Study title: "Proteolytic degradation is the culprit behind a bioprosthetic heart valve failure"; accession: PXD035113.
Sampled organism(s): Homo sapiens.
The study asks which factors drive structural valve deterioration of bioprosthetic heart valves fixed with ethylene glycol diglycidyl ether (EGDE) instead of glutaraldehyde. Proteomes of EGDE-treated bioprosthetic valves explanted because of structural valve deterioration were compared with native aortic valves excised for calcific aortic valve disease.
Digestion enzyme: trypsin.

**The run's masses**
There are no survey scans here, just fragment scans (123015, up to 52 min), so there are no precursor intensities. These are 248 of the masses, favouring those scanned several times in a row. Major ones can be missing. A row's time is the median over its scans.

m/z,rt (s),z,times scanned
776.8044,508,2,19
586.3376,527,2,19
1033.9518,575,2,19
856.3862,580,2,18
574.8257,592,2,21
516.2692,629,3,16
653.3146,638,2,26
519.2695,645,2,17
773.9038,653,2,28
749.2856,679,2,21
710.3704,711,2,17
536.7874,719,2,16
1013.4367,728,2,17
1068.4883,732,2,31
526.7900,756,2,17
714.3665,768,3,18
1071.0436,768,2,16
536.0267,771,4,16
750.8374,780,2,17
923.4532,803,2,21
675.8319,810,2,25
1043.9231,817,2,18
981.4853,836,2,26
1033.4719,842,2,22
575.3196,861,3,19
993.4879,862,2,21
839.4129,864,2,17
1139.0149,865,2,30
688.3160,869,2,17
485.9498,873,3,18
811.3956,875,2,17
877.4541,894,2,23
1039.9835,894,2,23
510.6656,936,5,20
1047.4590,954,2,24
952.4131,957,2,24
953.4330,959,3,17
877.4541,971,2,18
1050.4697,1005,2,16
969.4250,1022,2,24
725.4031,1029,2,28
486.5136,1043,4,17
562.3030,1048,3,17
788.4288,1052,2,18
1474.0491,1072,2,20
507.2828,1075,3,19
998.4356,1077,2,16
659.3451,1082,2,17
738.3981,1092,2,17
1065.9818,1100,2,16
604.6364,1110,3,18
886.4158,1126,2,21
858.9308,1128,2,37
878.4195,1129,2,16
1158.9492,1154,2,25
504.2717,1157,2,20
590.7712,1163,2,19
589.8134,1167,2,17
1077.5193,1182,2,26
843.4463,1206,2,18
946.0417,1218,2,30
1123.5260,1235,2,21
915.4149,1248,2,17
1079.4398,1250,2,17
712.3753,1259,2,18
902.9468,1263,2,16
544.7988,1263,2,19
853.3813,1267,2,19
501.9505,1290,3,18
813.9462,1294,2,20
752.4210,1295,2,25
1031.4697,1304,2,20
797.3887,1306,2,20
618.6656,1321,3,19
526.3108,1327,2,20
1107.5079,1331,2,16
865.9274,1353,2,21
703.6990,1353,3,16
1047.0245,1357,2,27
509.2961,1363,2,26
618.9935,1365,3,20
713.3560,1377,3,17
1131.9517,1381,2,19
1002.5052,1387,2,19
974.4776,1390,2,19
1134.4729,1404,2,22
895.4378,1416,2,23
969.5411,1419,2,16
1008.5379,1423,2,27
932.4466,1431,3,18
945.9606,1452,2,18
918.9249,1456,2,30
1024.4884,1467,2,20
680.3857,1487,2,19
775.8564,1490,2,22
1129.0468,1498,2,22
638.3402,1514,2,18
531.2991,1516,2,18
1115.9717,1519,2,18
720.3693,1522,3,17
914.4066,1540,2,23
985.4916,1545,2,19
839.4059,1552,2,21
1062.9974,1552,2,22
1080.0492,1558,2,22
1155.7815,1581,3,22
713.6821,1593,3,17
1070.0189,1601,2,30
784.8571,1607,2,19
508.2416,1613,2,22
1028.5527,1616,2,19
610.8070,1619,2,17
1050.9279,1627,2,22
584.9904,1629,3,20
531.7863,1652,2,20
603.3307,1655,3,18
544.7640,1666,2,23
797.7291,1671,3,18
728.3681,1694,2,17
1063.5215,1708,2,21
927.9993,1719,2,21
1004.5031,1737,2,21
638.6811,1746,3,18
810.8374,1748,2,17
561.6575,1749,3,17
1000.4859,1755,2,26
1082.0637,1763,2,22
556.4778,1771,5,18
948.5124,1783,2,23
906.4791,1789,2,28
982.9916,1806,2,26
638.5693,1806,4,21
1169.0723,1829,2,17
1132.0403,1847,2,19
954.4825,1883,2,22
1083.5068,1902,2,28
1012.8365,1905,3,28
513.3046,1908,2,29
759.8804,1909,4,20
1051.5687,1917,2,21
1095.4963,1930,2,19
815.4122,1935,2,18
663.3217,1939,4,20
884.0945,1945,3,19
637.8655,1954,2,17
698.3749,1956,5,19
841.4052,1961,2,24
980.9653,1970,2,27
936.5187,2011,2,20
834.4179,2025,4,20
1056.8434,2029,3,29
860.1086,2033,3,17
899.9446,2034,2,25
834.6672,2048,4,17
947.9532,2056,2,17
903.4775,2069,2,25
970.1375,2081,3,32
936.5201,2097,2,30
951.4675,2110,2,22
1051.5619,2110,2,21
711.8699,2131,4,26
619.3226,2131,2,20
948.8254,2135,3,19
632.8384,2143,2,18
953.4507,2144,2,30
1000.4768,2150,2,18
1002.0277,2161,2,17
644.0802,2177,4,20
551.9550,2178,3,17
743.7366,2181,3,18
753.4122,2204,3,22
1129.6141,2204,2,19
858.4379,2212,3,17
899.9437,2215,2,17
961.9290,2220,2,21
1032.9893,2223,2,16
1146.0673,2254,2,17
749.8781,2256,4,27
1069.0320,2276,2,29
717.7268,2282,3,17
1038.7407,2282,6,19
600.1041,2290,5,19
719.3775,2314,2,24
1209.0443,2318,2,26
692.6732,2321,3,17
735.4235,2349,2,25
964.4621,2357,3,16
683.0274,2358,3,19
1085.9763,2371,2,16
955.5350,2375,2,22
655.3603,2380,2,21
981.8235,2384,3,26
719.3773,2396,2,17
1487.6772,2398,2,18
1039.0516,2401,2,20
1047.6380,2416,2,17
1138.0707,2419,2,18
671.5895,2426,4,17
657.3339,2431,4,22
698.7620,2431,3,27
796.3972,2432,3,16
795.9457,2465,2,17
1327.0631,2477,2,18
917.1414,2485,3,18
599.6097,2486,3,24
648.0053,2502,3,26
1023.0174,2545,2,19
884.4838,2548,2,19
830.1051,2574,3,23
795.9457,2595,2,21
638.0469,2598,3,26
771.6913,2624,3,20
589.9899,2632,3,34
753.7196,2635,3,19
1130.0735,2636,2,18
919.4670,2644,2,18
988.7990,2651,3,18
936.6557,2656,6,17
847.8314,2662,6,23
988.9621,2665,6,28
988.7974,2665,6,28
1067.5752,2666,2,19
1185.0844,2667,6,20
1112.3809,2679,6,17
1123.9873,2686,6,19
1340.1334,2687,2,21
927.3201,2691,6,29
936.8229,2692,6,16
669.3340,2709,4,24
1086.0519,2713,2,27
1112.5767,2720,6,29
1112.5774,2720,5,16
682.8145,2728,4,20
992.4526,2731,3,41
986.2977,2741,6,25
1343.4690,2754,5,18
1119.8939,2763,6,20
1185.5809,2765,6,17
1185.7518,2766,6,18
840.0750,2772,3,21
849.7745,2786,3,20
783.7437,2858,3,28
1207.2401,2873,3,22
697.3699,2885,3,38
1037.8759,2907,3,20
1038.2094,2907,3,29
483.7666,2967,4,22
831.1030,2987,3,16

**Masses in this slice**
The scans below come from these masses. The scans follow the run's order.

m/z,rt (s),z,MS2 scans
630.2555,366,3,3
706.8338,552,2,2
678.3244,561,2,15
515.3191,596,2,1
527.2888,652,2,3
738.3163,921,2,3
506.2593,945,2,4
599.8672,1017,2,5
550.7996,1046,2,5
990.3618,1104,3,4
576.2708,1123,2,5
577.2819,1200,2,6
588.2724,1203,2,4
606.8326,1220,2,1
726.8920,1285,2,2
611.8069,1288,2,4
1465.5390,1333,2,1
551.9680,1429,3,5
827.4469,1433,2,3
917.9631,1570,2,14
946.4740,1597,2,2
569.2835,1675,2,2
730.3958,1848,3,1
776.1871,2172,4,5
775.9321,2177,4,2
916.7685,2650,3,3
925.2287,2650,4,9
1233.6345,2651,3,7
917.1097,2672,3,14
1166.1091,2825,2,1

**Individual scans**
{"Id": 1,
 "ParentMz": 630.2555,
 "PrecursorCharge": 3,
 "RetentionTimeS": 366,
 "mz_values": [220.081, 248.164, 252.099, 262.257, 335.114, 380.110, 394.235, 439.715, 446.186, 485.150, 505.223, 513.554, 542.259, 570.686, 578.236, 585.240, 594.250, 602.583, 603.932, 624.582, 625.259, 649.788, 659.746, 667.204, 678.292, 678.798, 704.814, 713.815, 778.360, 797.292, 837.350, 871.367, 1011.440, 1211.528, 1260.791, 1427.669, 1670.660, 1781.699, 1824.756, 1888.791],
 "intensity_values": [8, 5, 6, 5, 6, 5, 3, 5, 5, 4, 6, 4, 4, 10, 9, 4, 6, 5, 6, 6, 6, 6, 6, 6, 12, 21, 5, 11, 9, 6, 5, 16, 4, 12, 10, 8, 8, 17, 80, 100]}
Plausible peptides:
#1 M(ox)ADEAGSEADHEGTHSTK (good)
Identified fragments:
y2 +TK 248.164
y9 1011.440
y11 +EA 1211.528
y12++ +S 649.788
y13++ +G 678.292
y14++ +A 713.815
y16 +DE 1670.660
y17++ +A 871.367
y8-H2O++ 439.715
y14-H2O++ 704.814
parent-NH3+++ 624.582

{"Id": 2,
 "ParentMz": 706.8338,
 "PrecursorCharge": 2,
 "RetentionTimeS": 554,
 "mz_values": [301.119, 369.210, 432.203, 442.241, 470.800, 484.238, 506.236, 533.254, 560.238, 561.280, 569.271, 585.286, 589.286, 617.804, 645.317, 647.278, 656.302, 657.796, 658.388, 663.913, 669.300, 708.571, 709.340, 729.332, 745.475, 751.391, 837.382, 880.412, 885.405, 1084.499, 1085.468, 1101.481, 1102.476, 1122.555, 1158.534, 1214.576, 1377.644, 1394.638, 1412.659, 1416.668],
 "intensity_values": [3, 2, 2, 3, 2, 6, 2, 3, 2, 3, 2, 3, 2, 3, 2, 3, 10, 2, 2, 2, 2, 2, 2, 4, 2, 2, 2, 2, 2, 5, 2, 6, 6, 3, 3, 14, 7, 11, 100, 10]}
Plausible peptides:
#1 TPLGDTTH(cam)TC(cam)PR (fair)
Identified fragments:
y3 +C(cam)PR 432.203
y4 +T 533.254
y9 1101.481
y10 +L 1214.576
y11++ +P 656.302
b4 369.210
b5 +D 484.238
b6 +T 585.286
b8 +TH(cam) 880.412
parent 1412.659
y9 iso1 1102.476

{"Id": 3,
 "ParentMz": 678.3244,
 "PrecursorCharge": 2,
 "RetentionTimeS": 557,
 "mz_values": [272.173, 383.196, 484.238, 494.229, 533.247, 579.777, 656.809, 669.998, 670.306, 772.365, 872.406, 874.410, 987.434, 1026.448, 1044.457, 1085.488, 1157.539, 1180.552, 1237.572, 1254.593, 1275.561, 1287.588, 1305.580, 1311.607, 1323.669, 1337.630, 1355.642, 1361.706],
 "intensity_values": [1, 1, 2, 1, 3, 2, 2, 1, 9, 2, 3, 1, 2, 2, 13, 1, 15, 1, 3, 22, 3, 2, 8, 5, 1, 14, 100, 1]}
Plausible peptides:
#1 TPLGDTTHTC(cam)PR (firm)
Identified fragments:
y2 +PR 272.173
y4 +TC(cam) 533.247
y5 +H 670.306
y7 +TT 872.406
y8 +D 987.434
y9 +G 1044.457
y10 +L 1157.539
y11 +P 1254.593
b5 484.238
y9-H2O 1026.448
y11-NH3 1237.572
parent 1355.642
internal PLGD 383.196

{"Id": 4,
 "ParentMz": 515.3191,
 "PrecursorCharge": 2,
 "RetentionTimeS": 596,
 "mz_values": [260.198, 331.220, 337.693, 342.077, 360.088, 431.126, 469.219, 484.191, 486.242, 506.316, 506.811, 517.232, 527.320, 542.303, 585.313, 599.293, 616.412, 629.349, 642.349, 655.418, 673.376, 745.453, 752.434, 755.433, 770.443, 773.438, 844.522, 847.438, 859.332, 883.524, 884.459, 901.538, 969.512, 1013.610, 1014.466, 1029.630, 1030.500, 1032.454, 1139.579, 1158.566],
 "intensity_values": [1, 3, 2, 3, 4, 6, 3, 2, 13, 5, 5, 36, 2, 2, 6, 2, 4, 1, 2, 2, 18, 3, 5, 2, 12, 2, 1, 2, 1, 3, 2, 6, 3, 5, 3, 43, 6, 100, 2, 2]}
Plausible peptides:
#1 KGVELKDIK (good)
Identified fragments:
y2 +IK 260.198
y5 +LKD 616.412
y6 +E 745.453
y7 +V 844.522
y8 +G 901.538
b5 527.320
b6 +K 655.418
b7 +D 770.443
b8 +I 883.524
b7-H2O 752.434
parent-H2O++ 506.316
parent-NH3++ 506.811
parent 1029.630

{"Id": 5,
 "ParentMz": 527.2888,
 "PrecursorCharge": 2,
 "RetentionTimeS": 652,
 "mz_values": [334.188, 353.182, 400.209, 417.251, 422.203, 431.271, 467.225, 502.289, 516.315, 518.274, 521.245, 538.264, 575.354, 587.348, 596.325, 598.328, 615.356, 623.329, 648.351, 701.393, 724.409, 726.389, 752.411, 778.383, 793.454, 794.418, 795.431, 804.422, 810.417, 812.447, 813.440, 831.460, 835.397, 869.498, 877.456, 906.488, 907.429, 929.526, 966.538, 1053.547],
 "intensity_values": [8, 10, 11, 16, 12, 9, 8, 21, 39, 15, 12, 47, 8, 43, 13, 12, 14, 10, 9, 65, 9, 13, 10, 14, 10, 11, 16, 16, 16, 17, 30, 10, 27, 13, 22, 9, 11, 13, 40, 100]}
Plausible peptides:
#1 (pyro)-EIQNAVNGVK (speculative)
Identified fragments:
y4 417.251
y5 +V 516.315
y6 +A 587.348
y7 +N 701.393
b3 +(pyro)-EIQ 353.182
b4 +N 467.225
b5 +A 538.264

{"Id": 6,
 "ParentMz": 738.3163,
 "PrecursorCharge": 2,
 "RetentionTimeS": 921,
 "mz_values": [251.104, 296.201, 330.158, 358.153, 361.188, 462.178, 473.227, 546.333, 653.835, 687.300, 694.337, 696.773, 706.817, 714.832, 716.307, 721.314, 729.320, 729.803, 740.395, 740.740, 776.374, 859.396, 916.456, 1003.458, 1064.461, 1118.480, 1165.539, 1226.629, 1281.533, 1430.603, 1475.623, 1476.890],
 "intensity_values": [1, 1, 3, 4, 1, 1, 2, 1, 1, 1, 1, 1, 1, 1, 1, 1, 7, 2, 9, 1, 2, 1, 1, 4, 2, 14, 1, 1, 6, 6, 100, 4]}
Plausible peptides:
#1 (cam)-HYDGSYSTFGER (speculative)
#2 H(cam)YDGSYSTFGER (speculative)
Positional isomers that this scan does not fully resolve.
Identified fragments (top candidate):
y3 +GER 361.188
y7 859.396
y9 +GS 1003.458
y10 +D 1118.480
y11 +Y 1281.533
b2 +(cam)-HY 358.153
a2 330.158
parent-H2O++ 729.320
parent-NH3++ 729.803
parent 1475.623

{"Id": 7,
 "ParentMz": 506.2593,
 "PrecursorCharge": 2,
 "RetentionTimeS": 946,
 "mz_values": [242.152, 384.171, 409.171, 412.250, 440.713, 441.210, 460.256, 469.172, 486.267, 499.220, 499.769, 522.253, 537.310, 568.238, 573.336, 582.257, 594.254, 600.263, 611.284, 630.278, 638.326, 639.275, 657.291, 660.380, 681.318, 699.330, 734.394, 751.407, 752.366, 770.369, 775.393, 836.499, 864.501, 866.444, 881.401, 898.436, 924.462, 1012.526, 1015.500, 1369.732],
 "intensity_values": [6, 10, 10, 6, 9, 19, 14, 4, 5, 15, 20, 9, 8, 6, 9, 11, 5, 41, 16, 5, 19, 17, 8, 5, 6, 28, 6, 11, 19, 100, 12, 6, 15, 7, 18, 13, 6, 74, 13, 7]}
Plausible peptides:
#1 LQAVTDDHI (firm)
Identified fragments:
y4 499.220
y5 +T 600.263
y6 +V 699.330
y7 +A 770.369
y8 +Q 898.436
b2 +LQ 242.152
b4 +AV 412.250
b8++ 440.713
y5-H2O 582.257
y6-H2O 681.318
y7-H2O 752.366
y8-NH3 881.401
y8-NH3++ 441.210
internal TDDH 469.172

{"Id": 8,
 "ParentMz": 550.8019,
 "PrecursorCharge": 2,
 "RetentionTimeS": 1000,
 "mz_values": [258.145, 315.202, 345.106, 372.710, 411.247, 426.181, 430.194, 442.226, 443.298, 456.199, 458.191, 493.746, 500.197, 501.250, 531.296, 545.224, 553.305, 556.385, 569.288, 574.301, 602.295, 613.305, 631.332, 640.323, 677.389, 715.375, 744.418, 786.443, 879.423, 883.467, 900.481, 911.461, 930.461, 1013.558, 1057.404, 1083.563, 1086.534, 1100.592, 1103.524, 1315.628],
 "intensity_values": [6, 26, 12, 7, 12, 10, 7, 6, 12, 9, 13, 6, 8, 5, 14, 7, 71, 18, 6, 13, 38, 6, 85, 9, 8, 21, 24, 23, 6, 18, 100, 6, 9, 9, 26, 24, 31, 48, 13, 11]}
Plausible peptides:
#1 SLNDDLKPAK (firm)
Identified fragments:
y3 +PAK 315.202
y4 +K 443.298
y5 +L 556.385
y7 +DD 786.443
y8 +N 900.481
y9 +L 1013.558
b4 430.194
b5 +D 545.224
b8 +LKP 883.467
b8++ 442.226
parent 1100.592
internal NDD 345.106
internal LNDD 458.191

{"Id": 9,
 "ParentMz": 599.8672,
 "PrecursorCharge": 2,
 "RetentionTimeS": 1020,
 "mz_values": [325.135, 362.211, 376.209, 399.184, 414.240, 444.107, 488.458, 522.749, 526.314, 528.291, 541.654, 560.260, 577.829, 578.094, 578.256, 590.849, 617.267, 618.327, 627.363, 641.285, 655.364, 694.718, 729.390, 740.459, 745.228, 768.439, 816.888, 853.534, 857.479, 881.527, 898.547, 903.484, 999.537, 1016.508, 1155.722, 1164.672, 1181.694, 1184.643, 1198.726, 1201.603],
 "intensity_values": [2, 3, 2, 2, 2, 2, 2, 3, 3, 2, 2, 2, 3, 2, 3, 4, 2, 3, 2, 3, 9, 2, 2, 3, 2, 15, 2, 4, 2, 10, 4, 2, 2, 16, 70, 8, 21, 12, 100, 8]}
Plausible peptides:
#1 RQGALELIKK(carb) (speculative)
#2 RQGALELIK(carb)K (speculative)
Positional isomers that this scan does not fully resolve.
Identified fragments (top candidate):
b5 526.314
b6 +E 655.364
b7 +L 768.439
b8 +I 881.527
b7-NH3++ 376.209
parent 1198.726

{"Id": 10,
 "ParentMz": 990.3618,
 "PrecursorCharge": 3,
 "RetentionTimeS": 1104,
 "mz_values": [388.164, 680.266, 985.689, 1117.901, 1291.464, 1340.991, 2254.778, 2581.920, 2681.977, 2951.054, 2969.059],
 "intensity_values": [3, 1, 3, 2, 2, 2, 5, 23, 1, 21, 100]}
Plausible peptides:
#1 QC(cam)VPTEPC(cam)EDAEDDC(cam)GNDFQC(cam)STGR + a sodium ion in place of a proton (+21.982 Da) (site open) (tentative)
Identified fragments:
y19 2254.778
y22 +PTE 2581.920
y22++ 1291.464
y23++ +V 1340.991
b3 +QC(cam)V 388.164

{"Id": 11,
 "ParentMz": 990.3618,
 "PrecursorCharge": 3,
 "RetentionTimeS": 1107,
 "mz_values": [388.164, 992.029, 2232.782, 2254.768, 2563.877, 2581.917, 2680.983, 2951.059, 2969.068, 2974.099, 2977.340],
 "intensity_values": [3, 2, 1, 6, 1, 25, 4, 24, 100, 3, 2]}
Plausible peptides:
#1 QC(cam)VPTEPC(cam)EDAEDDC(cam)GNDFQC(cam)STGR and a sodium ion in place of a proton (+21.982 Da), position not fixed by the fragments (tentative)
Identified fragments:
y19 2254.768
y22 +PTE 2581.917
y23 +V 2680.983
b3 +QC(cam)V 388.164
y22-H2O 2563.877
parent 2969.068

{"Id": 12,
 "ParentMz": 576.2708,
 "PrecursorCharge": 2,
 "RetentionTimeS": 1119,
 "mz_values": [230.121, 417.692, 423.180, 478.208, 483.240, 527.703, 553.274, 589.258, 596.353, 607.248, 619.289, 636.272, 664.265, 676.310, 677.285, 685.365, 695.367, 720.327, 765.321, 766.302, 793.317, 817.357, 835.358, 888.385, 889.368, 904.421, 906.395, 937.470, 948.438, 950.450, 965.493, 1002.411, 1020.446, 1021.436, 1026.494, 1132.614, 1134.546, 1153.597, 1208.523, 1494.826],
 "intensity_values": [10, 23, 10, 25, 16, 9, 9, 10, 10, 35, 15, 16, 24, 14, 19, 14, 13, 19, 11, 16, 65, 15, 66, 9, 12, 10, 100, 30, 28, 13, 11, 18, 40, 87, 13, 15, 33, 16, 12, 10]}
Plausible peptides:
#1 DAPDHQELNL (firm)
Identified fragments:
y8++ 483.240
b6 664.265
b7 +E 793.317
b8 +L 906.395
b9 +N 1020.446
y8-NH3 948.438
b8-H2O 888.385
b8-NH3 889.368
b9-H2O 1002.411
a6 636.272
a7 765.321
internal PDHQ 478.208
internal PDHQE 607.248

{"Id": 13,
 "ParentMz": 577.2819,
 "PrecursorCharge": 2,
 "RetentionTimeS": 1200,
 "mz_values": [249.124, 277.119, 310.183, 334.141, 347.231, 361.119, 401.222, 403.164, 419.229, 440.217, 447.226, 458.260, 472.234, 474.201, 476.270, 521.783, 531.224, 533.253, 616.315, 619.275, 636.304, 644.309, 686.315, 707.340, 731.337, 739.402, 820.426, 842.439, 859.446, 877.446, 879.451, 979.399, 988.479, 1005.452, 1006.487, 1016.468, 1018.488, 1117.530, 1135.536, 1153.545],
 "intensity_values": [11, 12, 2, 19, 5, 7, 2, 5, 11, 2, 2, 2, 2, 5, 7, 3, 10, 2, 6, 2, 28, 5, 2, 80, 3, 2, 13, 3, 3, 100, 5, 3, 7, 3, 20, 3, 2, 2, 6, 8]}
Plausible peptides:
#1 FEGIAC(cam)EISK (firm)
Identified fragments:
y3 +ISK 347.231
y4 +E 476.270
y5 +C(cam) 636.304
y6 +A 707.340
y7 +I 820.426
y8 +G 877.446
y9 +E 1006.487
b2 +FE 277.119
b3 +G 334.141
b4 +I 447.226
y4-H2O 458.260
y5-NH3 619.275
y9-H2O 988.479
a2 249.124
a4 419.229
internal AC(cam)E 361.119
internal C(cam)EI 403.164
internal IAC(cam)E 474.201

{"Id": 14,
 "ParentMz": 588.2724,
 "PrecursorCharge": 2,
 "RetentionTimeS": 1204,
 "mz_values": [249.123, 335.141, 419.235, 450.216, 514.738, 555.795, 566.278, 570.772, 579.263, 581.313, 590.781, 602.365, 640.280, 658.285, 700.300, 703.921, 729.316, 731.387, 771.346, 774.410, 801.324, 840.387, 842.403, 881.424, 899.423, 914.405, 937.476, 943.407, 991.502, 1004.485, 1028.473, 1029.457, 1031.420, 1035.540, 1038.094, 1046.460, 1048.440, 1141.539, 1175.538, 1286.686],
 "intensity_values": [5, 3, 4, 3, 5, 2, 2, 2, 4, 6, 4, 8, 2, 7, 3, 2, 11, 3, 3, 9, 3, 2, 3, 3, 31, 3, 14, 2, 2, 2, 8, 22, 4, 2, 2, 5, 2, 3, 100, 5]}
Compared with scan 13, this peptide measures about 21.98 Da heavier. Shifted by that mass: scan 13's y5 to 658.285, y6 to 729.316, y7 to 842.403, y8 to 899.423, y9 to 1028.473.
Plausible peptides:
#1 FEGIAC(cam)EISK plus a sodium ion in place of a proton (+21.982 Da), site not determined (good)
Identified fragments:
y5 658.285
y6 +A 729.316
y7 +I 842.403
y8 +G 899.423
y8++ 450.216
y9 +E 1028.473
y9++ 514.738
y5-H2O 640.280
y8-H2O 881.424
a2 249.123
parent-H2O++ 579.263
parent 1175.538

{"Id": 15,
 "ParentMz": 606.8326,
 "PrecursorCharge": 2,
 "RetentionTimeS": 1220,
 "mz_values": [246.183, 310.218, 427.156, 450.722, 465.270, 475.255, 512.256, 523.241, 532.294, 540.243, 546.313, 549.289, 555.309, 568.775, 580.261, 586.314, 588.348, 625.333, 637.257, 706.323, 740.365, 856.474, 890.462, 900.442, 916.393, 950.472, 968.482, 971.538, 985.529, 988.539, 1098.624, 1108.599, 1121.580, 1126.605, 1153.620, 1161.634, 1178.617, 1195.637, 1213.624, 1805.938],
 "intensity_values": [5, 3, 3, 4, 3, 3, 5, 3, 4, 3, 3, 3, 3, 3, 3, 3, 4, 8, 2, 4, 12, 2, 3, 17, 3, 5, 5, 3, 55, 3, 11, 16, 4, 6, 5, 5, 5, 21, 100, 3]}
Plausible peptides:
#1 NILTSNNID(-h2o)VK (speculative)
#2 NILT(-h2o)SNNIDVK (speculative)
#3 NILTS(-h2o)NNIDVK (speculative)
Positional isomers that this scan does not fully resolve.
Identified fragments (top candidate):
y2 +VK 246.183
y9 985.529
y10 +I 1098.624
b6-H2O 625.333
b7-NH3 740.365
b9-NH3 950.472

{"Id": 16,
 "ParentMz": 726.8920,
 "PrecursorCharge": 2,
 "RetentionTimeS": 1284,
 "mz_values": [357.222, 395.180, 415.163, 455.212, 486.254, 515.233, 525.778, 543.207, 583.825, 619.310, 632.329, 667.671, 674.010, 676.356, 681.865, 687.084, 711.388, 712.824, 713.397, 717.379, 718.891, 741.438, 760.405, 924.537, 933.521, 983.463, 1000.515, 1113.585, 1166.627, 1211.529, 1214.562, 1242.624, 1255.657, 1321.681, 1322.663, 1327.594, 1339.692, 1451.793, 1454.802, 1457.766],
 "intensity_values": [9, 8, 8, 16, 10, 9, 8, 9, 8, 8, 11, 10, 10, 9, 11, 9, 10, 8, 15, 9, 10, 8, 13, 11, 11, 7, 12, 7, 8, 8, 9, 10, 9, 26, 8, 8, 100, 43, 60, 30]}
Plausible peptides:
#1 IPIEDGSGEVVLS(-h2o)R (speculative)
#2 IPIEDGSGE(-h2o)VVLSR (speculative)
Positional isomers that this scan does not fully resolve.
Identified fragments (top candidate):
y3 +LS(-h2o)R 357.222
y7 741.438
y10 +DGS 1000.515
y12 +IE 1242.624
y13 +P 1339.692
y10-NH3 983.463
y13-H2O 1321.681
y13-NH3 1322.663

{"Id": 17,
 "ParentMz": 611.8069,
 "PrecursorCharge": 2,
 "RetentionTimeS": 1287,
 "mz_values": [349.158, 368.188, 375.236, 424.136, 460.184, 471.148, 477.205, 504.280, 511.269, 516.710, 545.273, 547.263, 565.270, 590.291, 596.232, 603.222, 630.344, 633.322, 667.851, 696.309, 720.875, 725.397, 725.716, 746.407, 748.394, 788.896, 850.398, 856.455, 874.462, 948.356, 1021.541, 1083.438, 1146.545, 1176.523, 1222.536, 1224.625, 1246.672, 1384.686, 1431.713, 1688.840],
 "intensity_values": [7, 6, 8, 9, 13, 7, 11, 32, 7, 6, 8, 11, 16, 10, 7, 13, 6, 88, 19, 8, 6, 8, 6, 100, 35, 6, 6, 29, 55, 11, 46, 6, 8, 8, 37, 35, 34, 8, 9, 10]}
Plausible peptides:
#1 SNFQLEEISR (firm)
Identified fragments:
y3 +ISR 375.236
y4 +E 504.280
y5 +E 633.322
y6 +L 746.407
y7 +Q 874.462
y8 +F 1021.541
y8++ 511.269
b4 477.205
b5 +L 590.291
y7-H2O 856.455
b4-NH3 460.184

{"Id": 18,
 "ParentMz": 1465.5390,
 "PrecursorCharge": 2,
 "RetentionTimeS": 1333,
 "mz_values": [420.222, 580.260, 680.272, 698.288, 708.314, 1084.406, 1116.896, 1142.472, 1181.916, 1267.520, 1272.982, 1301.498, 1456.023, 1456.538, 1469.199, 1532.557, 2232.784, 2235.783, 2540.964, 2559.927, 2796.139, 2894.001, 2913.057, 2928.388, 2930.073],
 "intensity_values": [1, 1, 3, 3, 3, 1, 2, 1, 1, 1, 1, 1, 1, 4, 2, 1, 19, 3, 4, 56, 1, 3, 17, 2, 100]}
Plausible peptides:
#1 (pyro)-QC(cam)VPTEPC(cam)EDAEDDC(cam)GNDFQC(cam)STGR (good)
Identified fragments:
y4 420.222
y6 +QC(cam) 708.314
y11 1301.498
y19 2232.784
y19++ 1116.896
y22 +PTE 2559.927
b9 1084.406
b6-H2O 680.272
parent-H2O++ 1456.538
parent 2930.073

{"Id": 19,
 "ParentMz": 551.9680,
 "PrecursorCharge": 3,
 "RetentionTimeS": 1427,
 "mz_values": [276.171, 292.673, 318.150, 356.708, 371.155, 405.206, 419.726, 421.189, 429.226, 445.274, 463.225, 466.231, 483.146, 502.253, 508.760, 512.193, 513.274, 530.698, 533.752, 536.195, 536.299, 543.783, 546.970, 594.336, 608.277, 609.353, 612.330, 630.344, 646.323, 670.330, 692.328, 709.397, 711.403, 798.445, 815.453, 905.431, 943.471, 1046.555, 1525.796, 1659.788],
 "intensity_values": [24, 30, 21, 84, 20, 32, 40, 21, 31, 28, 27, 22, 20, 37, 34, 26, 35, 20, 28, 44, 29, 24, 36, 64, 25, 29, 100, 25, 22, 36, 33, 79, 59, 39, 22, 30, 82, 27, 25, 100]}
Plausible peptides:
#1 KPDGTLVSFTADFKK (good)
Identified fragments:
y6 709.397
y8 +SF 943.471
y14 1525.796
b6 612.330
b7 +V 711.403
b8 +S 798.445
b10 +FT 1046.555
y7-H2O++ 419.726
y9-NH3++ 513.274
b6-H2O 594.336
internal PDGT 371.155

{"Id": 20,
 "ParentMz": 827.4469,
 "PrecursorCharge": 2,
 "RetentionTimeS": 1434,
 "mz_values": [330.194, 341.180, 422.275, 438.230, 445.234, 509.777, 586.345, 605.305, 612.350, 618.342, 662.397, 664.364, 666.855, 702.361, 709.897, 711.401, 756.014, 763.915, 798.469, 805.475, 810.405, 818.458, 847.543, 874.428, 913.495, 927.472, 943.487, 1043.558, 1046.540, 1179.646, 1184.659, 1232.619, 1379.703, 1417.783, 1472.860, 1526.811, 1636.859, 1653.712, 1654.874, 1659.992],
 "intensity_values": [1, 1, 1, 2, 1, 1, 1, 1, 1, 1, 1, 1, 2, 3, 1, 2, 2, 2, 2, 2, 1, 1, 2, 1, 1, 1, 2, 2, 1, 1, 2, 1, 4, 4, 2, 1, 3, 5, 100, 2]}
The same neutral mass as scan 19, in a different charge state and at about the same time. Shared peaks include scan 19's b7, b10 and y8.
Plausible peptides:
#1 KPDGTLVSFTADFKK (good)
Identified fragments:
y3 +FKK 422.275
y8 943.487
b3 +KPD 341.180
b7 711.401
b10 +SFT 1046.540
b12 +AD 1232.619
b13 +F 1379.703

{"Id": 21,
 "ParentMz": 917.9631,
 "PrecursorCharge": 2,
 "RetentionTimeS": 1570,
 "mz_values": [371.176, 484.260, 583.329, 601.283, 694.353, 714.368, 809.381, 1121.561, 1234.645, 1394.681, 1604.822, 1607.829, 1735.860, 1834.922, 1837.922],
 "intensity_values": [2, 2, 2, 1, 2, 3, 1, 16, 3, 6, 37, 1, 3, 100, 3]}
Plausible peptides:
#1 VMPIC(cam)LPSKDYAEVGR (good)
Identified fragments:
y6 694.353
y7 +D 809.381
y10 +PSK 1121.561
y11 +L 1234.645
y12 +C(cam) 1394.681
y14 +PI 1604.822
y15 +M 1735.860
b5 601.283
b6 +L 714.368
parent 1834.922
internal PIC(cam) 371.176
internal PIC(cam)L 484.260

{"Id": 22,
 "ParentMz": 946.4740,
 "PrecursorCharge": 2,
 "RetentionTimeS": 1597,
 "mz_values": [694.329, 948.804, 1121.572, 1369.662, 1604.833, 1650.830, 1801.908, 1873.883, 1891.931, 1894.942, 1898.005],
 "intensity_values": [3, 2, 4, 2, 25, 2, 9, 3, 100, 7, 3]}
Plausible peptides:
#1 (cam)-VMPIC(cam)LPSKDYAEVGR (speculative)
#2 VM(cam)PIC(cam)LPSKDYAEVGR (speculative)
Positional isomers that this scan does not fully resolve.
Identified fragments (top candidate):
y10 1121.572
y14 1604.833
parent 1891.931

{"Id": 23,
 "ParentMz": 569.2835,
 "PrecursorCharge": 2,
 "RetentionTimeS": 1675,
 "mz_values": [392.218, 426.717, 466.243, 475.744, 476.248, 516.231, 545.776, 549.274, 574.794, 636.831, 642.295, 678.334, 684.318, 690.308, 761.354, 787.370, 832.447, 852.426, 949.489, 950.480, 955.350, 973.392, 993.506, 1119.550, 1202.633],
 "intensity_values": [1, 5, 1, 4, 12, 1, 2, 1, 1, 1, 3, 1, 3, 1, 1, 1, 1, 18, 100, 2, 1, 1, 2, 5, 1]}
Plausible peptides:
#1 STPPIC(cam)SFTK (fair)
Identified fragments:
y5 642.295
y7 +PI 852.426
y7++ 426.717
y8 +P 949.489
y8-H2O++ 466.243

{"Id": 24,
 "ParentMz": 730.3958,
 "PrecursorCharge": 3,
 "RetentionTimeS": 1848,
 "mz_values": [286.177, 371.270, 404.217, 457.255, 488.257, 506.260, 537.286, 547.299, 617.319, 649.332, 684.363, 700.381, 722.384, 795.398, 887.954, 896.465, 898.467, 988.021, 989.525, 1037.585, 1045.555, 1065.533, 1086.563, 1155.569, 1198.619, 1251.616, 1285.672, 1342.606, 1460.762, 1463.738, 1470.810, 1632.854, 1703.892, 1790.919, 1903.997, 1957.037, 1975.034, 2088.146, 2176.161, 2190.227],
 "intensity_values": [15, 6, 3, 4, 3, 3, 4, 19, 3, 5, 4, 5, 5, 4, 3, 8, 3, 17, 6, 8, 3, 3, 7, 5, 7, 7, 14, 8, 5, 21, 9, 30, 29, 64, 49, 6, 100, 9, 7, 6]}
Plausible peptides:
#1 TLAISAYALSLGDKTHPQFR (firm)
Identified fragments:
y4 547.299
y5 +H 684.363
y7++ +KT 457.255
y10 +LGD 1198.619
y11 +S 1285.672
y14 +YAL 1632.854
y15 +A 1703.892
y16 +S 1790.919
y17 +I 1903.997
y18 +A 1975.034
y18++ 988.021
y19 +L 2088.146
b3 +TLA 286.177
y7-NH3 896.465
y8-NH3++ 506.260
y18-H2O 1957.037

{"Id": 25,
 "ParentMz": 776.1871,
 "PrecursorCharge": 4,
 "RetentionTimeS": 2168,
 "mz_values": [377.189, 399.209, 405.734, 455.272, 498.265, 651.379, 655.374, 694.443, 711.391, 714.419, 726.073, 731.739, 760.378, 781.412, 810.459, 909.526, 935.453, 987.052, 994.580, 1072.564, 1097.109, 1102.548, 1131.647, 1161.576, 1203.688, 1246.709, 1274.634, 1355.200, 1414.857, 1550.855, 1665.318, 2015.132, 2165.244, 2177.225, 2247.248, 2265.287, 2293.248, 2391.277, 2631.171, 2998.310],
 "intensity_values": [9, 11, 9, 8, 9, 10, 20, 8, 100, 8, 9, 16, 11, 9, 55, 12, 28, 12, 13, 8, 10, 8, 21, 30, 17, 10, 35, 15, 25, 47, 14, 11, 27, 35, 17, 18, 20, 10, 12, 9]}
Plausible peptides:
#1 QVRPIVGPFHAVLKLEMNYVVGGVVSHR (good)
Identified fragments:
y3 +SHR 399.209
y7 711.391
y8 +V 810.459
y8++ 405.734
y9 +V 909.526
y9++ 455.272
b9 994.580
b10 +H 1131.647
b12++ +AV 651.379
b19++ 1097.109
b19+++ 731.739
y22-H2O 2391.277

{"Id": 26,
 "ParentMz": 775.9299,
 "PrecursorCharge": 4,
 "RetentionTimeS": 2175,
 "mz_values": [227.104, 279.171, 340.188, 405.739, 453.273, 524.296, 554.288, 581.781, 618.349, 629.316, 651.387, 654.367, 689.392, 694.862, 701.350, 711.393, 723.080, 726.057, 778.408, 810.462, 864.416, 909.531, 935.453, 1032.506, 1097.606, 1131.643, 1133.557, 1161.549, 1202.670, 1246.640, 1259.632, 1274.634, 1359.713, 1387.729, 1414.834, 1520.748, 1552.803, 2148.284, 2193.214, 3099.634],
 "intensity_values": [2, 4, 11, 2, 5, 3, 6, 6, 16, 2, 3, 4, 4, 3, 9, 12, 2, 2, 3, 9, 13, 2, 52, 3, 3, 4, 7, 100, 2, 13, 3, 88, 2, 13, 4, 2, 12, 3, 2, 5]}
Relative to scan 25, this peptide measures about 1.03 Da lighter. The peaks in common include scan 25's y7, y8, y8++ and y9.
Plausible peptides:
#1 (pyro)-QVRPIVGPFHAVLKLEM(ox)NYVVGGVVSHR (tentative)
Identified fragments:
y6 654.367
y7 +G 711.393
y8 +V 810.462
y8++ 405.739
y9 +V 909.531

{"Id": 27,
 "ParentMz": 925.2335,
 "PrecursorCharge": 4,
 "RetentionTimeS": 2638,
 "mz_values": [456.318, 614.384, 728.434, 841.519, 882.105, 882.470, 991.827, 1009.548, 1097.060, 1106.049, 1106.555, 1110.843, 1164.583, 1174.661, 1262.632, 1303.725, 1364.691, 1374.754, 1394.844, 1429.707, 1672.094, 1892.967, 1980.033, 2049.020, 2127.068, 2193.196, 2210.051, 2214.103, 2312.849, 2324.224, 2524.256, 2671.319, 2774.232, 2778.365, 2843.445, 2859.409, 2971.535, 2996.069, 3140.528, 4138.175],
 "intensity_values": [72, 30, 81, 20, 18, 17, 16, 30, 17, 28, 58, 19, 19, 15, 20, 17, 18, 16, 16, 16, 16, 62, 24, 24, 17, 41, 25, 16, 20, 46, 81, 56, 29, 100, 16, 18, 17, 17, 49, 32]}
Plausible peptides:
#1 VIEKFPAPVHIC(cam)VSWESSSGIAEFWINGTPLVK (good)
Identified fragments:
y4 456.318
y6 +GT 614.384
y7 +N 728.434
y8 +I 841.519
y10 +FW 1174.661
y11 +E 1303.725
y12 +A 1374.754
b15++ 882.470
b16 +E 1892.967
b17 +S 1980.033
b20++ +SSG 1106.049
b23 +IAE 2524.256
b23++ 1262.632
b24 +F 2671.319
b18-H2O 2049.020
b20-H2O++ 1097.060
b20++ iso1 1106.555

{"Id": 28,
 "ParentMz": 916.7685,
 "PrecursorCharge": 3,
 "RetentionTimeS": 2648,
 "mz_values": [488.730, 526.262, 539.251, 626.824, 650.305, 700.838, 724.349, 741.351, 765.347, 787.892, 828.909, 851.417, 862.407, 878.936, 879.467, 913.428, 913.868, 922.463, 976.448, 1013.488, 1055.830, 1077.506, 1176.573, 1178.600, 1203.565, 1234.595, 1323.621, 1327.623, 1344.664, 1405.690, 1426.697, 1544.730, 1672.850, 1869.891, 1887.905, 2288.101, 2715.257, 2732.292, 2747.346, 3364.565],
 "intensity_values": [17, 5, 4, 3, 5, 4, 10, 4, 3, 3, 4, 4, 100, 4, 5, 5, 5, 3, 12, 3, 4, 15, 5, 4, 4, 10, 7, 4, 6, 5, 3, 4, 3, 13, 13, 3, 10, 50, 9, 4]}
Plausible peptides: unidentified

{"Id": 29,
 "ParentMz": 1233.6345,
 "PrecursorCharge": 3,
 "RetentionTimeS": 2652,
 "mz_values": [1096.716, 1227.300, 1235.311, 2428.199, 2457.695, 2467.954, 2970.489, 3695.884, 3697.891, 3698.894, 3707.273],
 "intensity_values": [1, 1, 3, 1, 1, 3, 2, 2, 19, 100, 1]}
Plausible peptides:
#1 VIEKFPAPVHIC(cam)VSWESSSGIAEFWIN(deam)GTPLVK (tentative)
Identified fragments:
b26 2970.489
parent 3698.894

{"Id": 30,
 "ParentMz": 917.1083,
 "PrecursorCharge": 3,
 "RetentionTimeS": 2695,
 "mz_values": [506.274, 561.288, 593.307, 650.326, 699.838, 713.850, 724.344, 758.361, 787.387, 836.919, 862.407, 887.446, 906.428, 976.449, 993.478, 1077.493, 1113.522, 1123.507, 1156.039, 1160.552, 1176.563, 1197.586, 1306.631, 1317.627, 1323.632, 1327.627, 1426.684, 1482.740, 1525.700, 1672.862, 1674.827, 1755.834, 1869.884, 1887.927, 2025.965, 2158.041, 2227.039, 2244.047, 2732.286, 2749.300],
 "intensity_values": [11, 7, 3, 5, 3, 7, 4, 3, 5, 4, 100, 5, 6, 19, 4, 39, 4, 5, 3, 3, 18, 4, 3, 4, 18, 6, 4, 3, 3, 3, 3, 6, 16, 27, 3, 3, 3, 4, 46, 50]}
Plausible peptides:
#1 YFKPGMPFDLMVFVTNPDGSPAYR (good)
Identified fragments:
y4 506.274
y6 +GS 650.326
y8 +PD 862.407
y9 +N 976.449
y10 +T 1077.493
y11 +V 1176.563
y12 +F 1323.632
y18 2025.965
y21++ +PGM 1156.039
b5 593.307
b6 +M 724.344
b11 1327.627
b12 +V 1426.684
b12++ 713.850
b13++ +F 787.387
b14++ +V 836.919
b15++ +T 887.446
b16 +N 1887.927
b20 2244.047
y12-NH3 1306.631
b15-H2O 1755.834
b16-H2O 1869.884
b20-NH3 2227.039
b20-H2O++ 1113.522
b22-H2O++ 1197.586
parent 2749.300

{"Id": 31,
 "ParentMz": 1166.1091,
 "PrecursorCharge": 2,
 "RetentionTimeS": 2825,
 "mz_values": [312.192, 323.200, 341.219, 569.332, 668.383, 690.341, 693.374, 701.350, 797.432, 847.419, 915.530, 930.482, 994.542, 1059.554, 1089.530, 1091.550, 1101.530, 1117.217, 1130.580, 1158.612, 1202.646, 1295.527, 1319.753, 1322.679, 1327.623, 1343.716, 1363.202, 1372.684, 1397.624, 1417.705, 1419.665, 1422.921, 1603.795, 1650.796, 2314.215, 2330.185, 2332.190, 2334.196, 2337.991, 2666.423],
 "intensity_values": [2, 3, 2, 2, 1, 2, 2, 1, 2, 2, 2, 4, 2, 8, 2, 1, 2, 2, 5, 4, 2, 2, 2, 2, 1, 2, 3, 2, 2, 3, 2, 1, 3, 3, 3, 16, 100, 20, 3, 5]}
Plausible peptides:
#1 LGLALNFSVFYYEILNSPDR (tentative)
Identified fragments:
y6 701.350
b9 915.530
y9-NH3 1089.530

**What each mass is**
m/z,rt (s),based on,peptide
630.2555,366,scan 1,M(ox)ADEAGSEADHEGTHSTK
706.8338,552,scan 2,TPLGDTTH(cam)TC(cam)PR (uncertain)
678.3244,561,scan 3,TPLGDTTHTC(cam)PR
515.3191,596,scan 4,KGVELKDIK
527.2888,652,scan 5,(pyro)-EIQNAVNGVK (only a guess)
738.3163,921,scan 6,(cam)-HYDGSYSTFGER (only a guess)
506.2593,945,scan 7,LQAVTDDHI
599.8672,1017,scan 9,RQGALELIKK(carb) (only a guess)
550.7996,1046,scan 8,SLNDDLKPAK
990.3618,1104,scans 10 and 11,QC(cam)VPTEPC(cam)EDAEDDC(cam)GNDFQC(cam)STGR with a sodium ion in place of a proton (+21.982 Da); the site is not settled (only a guess)
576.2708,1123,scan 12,DAPDHQELNL
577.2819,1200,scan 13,FEGIAC(cam)EISK
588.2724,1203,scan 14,"FEGIAC(cam)EISK plus a sodium ion in place of a proton (+21.982 Da), site not determined"
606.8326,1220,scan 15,NILTSNNID(-h2o)VK (only a guess)
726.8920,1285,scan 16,IPIEDGSGEVVLS(-h2o)R (only a guess)
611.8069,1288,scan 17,SNFQLEEISR
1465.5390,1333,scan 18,(pyro)-QC(cam)VPTEPC(cam)EDAEDDC(cam)GNDFQC(cam)STGR
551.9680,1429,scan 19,KPDGTLVSFTADFKK
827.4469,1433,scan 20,KPDGTLVSFTADFKK
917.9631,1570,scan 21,VMPIC(cam)LPSKDYAEVGR
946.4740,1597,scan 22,(cam)-VMPIC(cam)LPSKDYAEVGR (only a guess)
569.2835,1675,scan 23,STPPIC(cam)SFTK (uncertain)
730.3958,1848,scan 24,TLAISAYALSLGDKTHPQFR
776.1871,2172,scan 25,QVRPIVGPFHAVLKLEMNYVVGGVVSHR
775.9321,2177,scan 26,(pyro)-QVRPIVGPFHAVLKLEM(ox)NYVVGGVVSHR (uncertain)
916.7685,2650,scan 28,unknown
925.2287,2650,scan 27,VIEKFPAPVHIC(cam)VSWESSSGIAEFWINGTPLVK
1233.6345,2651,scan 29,VIEKFPAPVHIC(cam)VSWESSSGIAEFWIN(deam)GTPLVK (only a guess)
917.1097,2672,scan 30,YFKPGMPFDLMVFVTNPDGSPAYR
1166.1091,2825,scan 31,LGLALNFSVFYYEILNSPDR (uncertain)